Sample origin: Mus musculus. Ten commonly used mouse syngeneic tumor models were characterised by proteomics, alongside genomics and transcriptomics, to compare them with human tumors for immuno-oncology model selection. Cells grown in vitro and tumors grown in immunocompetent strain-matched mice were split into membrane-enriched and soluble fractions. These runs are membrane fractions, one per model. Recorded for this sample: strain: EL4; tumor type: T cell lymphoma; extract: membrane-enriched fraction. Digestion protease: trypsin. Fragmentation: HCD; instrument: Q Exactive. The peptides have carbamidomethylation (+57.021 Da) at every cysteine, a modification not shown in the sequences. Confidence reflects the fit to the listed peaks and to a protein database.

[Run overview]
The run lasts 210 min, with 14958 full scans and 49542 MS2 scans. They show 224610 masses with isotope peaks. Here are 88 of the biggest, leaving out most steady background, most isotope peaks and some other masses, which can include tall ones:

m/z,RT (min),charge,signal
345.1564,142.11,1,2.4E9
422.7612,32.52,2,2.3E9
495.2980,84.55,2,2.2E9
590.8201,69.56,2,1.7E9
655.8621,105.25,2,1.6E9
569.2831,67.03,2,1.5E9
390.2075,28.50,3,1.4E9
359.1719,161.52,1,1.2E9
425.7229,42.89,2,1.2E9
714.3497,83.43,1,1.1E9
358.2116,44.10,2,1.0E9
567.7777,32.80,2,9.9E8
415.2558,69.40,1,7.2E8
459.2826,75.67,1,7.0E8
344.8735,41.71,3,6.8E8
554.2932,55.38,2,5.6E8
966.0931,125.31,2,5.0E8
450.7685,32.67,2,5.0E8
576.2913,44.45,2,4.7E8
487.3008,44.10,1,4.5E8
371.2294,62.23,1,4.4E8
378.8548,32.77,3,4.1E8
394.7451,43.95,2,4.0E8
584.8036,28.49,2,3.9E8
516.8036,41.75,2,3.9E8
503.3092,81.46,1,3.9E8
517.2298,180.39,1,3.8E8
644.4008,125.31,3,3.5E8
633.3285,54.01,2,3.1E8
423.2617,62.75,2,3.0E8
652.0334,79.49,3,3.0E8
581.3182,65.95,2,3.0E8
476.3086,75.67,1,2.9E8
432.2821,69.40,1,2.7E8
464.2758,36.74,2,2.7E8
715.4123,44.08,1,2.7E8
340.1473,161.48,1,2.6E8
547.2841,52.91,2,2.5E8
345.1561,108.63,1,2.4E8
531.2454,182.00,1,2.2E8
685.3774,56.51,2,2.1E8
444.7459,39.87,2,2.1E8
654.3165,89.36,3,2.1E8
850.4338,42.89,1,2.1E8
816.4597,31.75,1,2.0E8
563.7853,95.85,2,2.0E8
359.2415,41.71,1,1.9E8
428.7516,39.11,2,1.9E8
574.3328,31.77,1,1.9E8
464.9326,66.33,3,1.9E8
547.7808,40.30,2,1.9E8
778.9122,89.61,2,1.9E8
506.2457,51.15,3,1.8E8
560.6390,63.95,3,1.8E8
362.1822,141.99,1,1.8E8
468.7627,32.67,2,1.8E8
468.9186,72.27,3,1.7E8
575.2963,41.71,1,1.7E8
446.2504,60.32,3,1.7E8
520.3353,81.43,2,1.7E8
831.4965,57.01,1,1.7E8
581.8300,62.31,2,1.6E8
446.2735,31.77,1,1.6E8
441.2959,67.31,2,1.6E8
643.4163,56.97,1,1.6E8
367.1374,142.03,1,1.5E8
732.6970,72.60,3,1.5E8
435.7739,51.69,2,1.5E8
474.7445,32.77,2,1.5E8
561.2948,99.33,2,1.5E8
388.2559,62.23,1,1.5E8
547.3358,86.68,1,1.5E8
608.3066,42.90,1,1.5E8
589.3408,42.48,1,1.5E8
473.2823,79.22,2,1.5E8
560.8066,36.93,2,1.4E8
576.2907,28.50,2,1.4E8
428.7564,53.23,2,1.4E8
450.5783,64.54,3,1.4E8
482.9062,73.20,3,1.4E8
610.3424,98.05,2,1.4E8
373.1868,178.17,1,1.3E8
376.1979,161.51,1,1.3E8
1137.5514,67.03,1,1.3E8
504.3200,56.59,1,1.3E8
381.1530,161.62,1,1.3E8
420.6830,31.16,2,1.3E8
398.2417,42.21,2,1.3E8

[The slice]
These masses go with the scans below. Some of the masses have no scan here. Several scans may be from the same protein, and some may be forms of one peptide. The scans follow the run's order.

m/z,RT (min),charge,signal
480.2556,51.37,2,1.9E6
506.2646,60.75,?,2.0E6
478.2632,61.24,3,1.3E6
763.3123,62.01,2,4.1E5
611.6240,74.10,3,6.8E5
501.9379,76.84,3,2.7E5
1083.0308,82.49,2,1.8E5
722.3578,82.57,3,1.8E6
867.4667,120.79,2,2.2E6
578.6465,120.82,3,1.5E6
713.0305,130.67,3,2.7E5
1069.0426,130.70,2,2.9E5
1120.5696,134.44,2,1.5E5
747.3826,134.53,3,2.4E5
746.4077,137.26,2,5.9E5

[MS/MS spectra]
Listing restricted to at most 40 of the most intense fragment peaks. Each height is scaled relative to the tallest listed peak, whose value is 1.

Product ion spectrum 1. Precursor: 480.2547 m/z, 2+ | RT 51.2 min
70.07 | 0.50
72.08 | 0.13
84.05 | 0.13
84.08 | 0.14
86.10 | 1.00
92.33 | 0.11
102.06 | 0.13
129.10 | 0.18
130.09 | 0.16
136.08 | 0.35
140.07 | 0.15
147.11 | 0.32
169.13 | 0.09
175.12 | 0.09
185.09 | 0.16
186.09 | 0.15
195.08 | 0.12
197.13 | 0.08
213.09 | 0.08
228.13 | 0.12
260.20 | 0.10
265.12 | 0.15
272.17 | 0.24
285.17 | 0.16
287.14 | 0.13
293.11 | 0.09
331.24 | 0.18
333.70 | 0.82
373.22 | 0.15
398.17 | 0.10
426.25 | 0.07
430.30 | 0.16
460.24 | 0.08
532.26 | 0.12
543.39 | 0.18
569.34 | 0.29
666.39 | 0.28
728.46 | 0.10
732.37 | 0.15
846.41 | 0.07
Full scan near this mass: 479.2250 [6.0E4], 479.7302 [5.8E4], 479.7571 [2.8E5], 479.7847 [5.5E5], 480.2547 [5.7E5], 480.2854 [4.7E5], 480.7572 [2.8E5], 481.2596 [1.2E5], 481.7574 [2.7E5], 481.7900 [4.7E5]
Ranking:
* INSIMEPR: 99%
Source protein: Unconventional myosin-Ig (Myo1g, Q5SUA5)
Identified fragments:
70.07: imm(P)
84.05: imm(E-H2O)
86.10: imm(L/I)
102.06: imm(E)
175.12: y1
228.13: b2
272.17: y2
532.26: y4
732.37: y6
846.41: y7

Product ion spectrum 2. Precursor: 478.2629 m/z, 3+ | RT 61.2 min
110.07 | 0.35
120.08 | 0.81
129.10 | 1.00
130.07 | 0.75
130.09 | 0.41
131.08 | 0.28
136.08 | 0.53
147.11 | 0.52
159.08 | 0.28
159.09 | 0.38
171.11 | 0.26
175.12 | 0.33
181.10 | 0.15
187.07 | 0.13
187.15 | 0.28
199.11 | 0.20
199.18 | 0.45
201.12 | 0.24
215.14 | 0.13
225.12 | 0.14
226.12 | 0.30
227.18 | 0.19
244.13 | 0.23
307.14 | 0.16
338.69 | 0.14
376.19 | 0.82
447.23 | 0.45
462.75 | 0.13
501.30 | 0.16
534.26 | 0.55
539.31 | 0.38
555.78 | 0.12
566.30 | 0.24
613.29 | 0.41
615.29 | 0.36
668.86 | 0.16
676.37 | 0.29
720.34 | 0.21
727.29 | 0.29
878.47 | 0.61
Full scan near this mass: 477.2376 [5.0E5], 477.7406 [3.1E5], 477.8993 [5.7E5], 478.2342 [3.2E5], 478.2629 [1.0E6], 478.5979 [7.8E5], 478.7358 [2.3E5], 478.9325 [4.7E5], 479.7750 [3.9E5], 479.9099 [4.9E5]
Ranking:
* PTLDKPSAETFVK: 75%
* anything else: 25%
Source protein: Very-long-chain 3-oxoacyl-CoA reductase (Hsd17b12, O70503), if the peptide is right
Identified fragments:
120.08: imm(F)
129.10: y1-H2O
130.09: y1-NH3
147.11: y1
171.11: a2
181.10: b2-H2O
199.11: b2
338.69: y6-H2O++
676.37: y6-H2O
878.47: y8

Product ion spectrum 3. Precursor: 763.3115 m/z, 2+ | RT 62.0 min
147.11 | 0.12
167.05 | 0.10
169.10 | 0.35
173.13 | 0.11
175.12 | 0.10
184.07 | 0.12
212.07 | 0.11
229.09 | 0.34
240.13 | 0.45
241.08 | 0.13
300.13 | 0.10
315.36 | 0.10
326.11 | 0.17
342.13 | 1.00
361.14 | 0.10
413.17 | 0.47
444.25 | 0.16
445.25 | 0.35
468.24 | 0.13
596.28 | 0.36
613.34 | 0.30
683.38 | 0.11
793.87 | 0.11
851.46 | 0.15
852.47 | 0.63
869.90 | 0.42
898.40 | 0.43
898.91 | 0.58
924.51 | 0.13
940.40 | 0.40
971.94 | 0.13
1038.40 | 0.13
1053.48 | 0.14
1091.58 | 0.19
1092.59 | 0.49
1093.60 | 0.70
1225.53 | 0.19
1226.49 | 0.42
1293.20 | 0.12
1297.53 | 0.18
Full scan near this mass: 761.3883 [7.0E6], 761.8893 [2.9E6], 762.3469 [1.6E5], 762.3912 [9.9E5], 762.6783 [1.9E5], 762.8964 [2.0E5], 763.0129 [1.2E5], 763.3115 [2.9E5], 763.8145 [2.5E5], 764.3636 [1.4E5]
Ranking: unidentified

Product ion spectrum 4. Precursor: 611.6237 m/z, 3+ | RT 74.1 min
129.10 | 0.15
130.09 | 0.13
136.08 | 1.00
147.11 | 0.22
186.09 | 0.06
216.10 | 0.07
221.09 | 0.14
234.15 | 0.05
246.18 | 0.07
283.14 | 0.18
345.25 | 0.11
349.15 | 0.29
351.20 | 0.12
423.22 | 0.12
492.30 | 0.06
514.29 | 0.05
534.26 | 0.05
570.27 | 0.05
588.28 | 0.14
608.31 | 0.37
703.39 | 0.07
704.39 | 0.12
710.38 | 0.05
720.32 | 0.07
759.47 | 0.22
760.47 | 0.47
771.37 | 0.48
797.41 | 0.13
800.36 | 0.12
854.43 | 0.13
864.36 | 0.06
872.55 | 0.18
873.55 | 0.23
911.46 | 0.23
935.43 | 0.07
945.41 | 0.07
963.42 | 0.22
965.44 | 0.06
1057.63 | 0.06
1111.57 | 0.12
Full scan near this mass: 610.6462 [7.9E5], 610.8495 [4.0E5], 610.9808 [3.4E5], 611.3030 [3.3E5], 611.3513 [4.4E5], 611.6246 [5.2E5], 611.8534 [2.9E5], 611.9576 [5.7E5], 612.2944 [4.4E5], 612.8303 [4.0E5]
Ranking:
* VTYHSPDYVYGQFEK: 99%
Source protein: a variant or close relative of MLV-related proviral Env polyprotein (P10404)
Identified fragments:
129.10: y1-H2O
130.09: y1-NH3
136.08: imm(Y)
147.11: y1
186.09: GQ internal
221.09: YG internal
349.15: YGQ internal
423.22: y3
534.26: y4-NH3
570.27: b5-H2O
588.28: b5
608.31: y5
771.37: y6
800.36: b7
935.43: a8
945.41: b8-H2O
963.42: b8

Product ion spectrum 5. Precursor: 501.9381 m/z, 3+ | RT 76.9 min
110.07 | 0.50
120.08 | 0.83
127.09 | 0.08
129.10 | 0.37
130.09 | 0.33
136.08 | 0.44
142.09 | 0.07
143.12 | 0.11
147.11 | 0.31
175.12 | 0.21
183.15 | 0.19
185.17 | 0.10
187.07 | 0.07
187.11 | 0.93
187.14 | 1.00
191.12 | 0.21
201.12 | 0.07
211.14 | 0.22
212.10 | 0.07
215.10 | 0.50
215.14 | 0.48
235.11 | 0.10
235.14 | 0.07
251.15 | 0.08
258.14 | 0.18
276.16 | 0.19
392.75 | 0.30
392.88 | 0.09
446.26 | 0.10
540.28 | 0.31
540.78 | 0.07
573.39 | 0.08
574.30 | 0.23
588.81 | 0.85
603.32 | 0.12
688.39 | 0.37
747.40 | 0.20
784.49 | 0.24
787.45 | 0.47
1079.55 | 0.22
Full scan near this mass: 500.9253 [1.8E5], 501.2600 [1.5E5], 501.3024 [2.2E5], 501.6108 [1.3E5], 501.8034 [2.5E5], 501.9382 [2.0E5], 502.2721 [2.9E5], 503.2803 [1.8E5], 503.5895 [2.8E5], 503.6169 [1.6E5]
Ranking:
* DVIPPLEHPMVEK: 99%
Source protein: Rho GTPase-activating protein 15 (Arhgap15, Q811M1)
Identified fragments:
110.07: imm(H)
129.10: y1-H2O
130.09: y1-NH3
147.11: y1
187.11: a2
215.10: b2
258.14: y2-H2O
276.16: y2
392.88: y10+++
540.28: y9++
574.30: PPLEH internal
588.81: y10++
603.32: y5
1079.55: y9

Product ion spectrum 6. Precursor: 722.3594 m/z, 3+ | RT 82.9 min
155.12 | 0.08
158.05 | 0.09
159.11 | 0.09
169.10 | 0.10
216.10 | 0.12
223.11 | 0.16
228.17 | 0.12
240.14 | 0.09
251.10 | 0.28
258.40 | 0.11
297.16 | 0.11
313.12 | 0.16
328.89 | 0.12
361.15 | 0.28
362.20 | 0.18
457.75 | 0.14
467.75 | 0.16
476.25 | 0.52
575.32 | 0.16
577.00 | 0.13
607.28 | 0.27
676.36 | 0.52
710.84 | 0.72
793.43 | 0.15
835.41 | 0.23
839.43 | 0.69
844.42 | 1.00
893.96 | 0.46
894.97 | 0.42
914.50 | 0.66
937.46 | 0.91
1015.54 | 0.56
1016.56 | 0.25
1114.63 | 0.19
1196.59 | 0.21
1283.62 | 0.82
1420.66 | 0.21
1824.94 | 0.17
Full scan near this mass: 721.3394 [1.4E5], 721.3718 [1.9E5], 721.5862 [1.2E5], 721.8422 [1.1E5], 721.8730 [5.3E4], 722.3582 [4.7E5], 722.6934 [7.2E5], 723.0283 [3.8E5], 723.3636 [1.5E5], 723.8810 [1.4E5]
Ranking:
* GAYSVGPLHSDLEYTVNSQK: 99%
Source protein: BOS complex subunit NOMO1 (Nomo1, Q6GQT9)
Identified fragments:
216.10: SQ internal
223.11: YS-CO internal
251.10: YS internal
361.15: b4-H2O
362.20: y3
476.25: y4
575.32: y5
676.36: y6
710.84: y12++
835.41: y15-H2O++
839.43: y7
844.42: y15++
893.96: y16++
937.46: y17++
1196.59: y10
1283.62: y11
1420.66: y12

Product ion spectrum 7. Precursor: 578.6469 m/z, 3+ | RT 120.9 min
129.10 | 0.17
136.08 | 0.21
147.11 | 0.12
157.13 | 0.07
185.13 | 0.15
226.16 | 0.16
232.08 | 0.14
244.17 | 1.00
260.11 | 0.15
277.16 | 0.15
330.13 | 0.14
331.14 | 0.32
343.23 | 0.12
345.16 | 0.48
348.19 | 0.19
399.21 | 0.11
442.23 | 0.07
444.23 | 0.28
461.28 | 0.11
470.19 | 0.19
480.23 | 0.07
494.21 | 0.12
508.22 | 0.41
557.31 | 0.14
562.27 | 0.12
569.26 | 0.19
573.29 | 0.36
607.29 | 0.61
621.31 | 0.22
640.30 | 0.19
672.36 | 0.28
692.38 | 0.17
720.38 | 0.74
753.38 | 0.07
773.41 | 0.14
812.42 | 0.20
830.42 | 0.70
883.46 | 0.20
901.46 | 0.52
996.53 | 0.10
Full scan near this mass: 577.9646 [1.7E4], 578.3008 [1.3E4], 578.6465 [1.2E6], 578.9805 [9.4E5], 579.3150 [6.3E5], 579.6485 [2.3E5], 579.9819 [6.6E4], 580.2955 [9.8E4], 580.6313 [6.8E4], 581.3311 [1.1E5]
Ranking:
* VCALYILAGTVDDVPK: 99%
Source protein: Malectin (Mlec, Q6ZQI3)
Identified fragments:
129.10: y1-H2O
136.08: imm(Y)
147.11: y1
157.13: AL-CO internal
185.13: AL internal
226.16: y2-H2O
232.08: CA internal
244.17: y2
260.11: b2
277.16: LY internal
330.13: VDD internal
331.14: b3
343.23: y3
345.16: CAL internal
348.19: ALY internal
442.23: y9-H2O++
444.23: b4
461.28: ALYI internal
508.22: CALY internal
573.29: y5
607.29: b5
672.36: y6
692.38: a6
720.38: b6
773.41: y7
812.42: y8-H2O
830.42: y8
883.46: y9-H2O
901.46: y9
996.53: y10-H2O

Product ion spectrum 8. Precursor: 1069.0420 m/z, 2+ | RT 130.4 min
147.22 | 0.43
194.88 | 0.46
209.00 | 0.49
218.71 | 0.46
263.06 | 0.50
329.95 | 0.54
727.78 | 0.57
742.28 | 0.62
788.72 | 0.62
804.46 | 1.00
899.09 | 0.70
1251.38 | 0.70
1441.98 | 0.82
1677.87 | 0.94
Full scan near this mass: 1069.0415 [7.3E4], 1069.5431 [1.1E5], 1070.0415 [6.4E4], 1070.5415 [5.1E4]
Ranking:
* VSCLDTCGDLLVTLQSLSR: 60%
* anything else: 40%
Source protein: BOS complex subunit NOMO1 (Nomo1, Q6GQT9), if the peptide is right
Identified fragments:
804.46: y7
1677.87: y15

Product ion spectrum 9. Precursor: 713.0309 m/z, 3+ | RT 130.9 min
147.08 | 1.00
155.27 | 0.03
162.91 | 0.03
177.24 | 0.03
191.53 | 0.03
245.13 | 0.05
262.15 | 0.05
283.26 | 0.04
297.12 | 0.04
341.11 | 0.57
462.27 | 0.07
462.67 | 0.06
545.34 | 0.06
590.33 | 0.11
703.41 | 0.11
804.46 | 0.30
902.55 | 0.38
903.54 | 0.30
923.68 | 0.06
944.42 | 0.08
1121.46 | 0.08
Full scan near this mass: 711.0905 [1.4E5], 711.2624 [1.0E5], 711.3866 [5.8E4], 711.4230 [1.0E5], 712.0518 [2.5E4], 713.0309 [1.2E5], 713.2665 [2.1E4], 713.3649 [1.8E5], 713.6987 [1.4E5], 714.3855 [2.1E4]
Ranking:
* VSCLDTCGDLLVTLQSLSR: 90%
Source protein: BOS complex subunit NOMO1 (Nomo1, Q6GQT9)
Identified fragments:
245.13: y2-NH3
262.15: y2
462.27: y4
590.33: y5
703.41: y6
804.46: y7
903.54: y8
1121.46: b10

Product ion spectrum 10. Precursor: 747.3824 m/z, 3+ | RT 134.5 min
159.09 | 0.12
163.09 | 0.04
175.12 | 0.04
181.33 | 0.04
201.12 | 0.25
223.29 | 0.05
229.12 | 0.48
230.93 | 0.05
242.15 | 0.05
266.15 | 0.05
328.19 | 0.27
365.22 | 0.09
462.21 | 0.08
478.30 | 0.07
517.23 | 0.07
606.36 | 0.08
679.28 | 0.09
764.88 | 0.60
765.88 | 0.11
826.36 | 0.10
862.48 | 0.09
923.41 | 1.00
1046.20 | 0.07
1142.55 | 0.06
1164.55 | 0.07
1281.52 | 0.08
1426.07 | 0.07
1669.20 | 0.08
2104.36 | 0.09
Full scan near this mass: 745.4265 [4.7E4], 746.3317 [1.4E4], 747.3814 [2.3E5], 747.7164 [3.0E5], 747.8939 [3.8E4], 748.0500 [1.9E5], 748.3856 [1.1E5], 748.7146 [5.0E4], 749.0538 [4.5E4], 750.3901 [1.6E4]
Ranking:
* DLVWPTPPAVLQPFQDTCR: 90%
Source protein: Unconventional myosin-Ig (Myo1g, Q5SUA5)
Identified fragments:
159.09: imm(W)
175.12: y1
201.12: a2
229.12: b2
242.15: LQ internal
266.15: PPA internal
328.19: b3
365.22: PPAV internal
462.21: y7++
478.30: PPAVL internal
517.23: y8-H2O++
606.36: PPAVLQ internal
679.28: y5
764.88: y13++
826.36: y6
923.41: y7
1164.55: y9

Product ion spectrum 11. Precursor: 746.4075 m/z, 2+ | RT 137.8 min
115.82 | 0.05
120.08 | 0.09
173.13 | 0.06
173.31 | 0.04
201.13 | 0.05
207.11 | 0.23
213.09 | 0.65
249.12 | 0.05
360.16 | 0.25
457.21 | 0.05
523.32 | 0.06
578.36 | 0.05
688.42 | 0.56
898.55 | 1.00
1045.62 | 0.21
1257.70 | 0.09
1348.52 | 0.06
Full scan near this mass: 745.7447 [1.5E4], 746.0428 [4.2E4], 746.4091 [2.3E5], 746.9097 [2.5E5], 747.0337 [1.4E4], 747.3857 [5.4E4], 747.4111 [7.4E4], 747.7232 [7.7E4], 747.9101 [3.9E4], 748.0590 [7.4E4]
Ranking:
* SFPDFPIPGVLFR: 90%
Source protein: Adenine phosphoribosyltransferase (Aprt, P08030)
Identified fragments:
120.08: imm(F)
207.11: a2
213.09: PD internal
360.16: FPD internal
457.21: PDFP internal
523.32: y9++
688.42: y6
898.55: y8
1045.62: y9
1257.70: y11

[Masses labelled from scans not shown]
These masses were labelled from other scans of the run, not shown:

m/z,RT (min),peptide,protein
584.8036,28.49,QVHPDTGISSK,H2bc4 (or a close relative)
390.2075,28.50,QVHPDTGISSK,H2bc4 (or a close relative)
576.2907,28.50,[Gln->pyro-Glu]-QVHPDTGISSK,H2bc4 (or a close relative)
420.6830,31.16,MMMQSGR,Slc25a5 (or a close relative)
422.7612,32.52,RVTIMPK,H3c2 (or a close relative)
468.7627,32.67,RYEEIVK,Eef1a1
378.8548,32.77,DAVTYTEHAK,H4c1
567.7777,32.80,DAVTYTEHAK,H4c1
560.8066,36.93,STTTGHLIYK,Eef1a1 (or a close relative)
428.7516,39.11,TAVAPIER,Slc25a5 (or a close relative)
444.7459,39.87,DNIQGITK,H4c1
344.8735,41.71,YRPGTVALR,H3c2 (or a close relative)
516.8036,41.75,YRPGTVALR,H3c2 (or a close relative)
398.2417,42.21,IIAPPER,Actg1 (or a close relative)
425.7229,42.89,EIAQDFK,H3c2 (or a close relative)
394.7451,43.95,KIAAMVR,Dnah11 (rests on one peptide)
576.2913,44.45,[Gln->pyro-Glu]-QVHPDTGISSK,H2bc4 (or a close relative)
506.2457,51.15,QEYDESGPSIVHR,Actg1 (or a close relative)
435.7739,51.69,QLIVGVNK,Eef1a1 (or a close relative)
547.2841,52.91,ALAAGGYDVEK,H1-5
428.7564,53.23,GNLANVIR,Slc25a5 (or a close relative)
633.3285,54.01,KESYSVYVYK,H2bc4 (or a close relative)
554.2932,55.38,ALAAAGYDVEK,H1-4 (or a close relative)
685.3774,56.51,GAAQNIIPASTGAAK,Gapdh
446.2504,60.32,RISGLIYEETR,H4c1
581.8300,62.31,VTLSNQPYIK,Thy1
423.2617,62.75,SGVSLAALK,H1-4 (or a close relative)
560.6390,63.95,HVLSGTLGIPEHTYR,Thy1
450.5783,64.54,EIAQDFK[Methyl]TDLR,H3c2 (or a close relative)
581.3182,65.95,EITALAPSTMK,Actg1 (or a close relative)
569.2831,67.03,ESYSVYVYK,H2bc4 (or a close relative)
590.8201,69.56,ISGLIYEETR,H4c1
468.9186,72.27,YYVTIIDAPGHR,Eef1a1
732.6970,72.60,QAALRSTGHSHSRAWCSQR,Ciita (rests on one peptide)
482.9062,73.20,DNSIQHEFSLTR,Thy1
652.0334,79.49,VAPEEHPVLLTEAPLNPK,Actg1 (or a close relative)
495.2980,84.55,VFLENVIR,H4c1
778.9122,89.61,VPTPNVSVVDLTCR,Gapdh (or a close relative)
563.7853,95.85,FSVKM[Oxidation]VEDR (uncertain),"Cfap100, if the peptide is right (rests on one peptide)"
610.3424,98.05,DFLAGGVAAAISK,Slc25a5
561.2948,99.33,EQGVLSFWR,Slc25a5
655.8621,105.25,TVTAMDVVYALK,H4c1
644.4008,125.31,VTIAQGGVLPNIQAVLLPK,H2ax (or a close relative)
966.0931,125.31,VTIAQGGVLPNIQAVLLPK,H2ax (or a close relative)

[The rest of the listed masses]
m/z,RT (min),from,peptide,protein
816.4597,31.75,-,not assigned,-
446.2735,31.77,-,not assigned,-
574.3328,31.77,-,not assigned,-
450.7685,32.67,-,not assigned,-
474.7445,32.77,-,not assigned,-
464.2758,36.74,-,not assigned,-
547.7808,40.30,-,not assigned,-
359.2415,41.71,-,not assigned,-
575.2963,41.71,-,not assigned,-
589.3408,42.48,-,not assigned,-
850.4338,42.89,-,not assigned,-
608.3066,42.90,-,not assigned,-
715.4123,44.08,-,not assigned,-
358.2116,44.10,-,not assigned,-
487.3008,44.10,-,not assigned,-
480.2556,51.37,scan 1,INSIMEPR,Myo1g
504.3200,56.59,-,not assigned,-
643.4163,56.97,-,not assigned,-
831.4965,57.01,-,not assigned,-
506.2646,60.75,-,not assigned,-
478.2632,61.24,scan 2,PTLDKPSAETFVK (uncertain),"Hsd17b12, if the peptide is right"
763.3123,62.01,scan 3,not assigned,-
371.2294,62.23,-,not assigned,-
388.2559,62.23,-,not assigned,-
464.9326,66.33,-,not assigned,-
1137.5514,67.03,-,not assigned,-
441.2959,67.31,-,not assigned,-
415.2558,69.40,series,"probably an ethoxylated polymer, one of a series 44.026 Da apart in neutral mass",-
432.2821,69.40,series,"probably an ethoxylated polymer, one of a series 44.026 Da apart in neutral mass",-
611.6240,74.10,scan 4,VTYHSPDYVYGQFEK,a variant or close relative of MLV-related proviral Env polyprotein (P10404)
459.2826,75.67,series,"probably an ethoxylated polymer, one of a series 44.026 Da apart in neutral mass",-
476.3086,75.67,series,"probably an ethoxylated polymer, one of a series 44.026 Da apart in neutral mass",-
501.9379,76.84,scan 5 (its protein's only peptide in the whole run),DVIPPLEHPMVEK,Arhgap15 (rests on one peptide)
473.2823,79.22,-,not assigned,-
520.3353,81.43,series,"probably an ethoxylated polymer, one of a series 44.026 Da apart in neutral mass",-
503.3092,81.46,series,"probably an ethoxylated polymer, one of a series 44.026 Da apart in neutral mass",-
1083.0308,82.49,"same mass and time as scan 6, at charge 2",GAYSVGPLHSDLEYTVNSQK,Nomo1
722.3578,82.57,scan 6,GAYSVGPLHSDLEYTVNSQK,Nomo1
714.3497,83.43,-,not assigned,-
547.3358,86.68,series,"probably an ethoxylated polymer, one of a series 44.026 Da apart in neutral mass",-
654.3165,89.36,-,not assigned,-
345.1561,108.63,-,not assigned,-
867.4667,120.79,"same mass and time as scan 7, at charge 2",VCALYILAGTVDDVPK,Mlec
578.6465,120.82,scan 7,VCALYILAGTVDDVPK,Mlec
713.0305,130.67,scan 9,VSCLDTCGDLLVTLQSLSR,Nomo1
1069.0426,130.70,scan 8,VSCLDTCGDLLVTLQSLSR (uncertain),"Nomo1, if the peptide is right"
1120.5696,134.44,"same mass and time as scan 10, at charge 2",DLVWPTPPAVLQPFQDTCR,Myo1g
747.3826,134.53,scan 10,DLVWPTPPAVLQPFQDTCR,Myo1g
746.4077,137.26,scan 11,SFPDFPIPGVLFR,Aprt
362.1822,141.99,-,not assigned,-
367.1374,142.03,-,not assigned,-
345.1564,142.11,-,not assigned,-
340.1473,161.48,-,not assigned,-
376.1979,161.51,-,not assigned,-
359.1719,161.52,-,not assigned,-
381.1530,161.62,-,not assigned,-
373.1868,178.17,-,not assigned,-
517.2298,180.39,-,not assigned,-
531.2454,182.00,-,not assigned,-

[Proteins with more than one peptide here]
- Scans 1 and 10: 2 peptides of Unconventional myosin-Ig (Myo1g, Q5SUA5). These scans cover residues 377-384 and 777-795 of its 1024 residues.
- Scans 6 and 9: 2 peptides of BOS complex subunit NOMO1 (Nomo1, Q6GQT9). These scans cover residues 501-519 and 828-847 of its 1214 residues. Scan 8 may belong here too.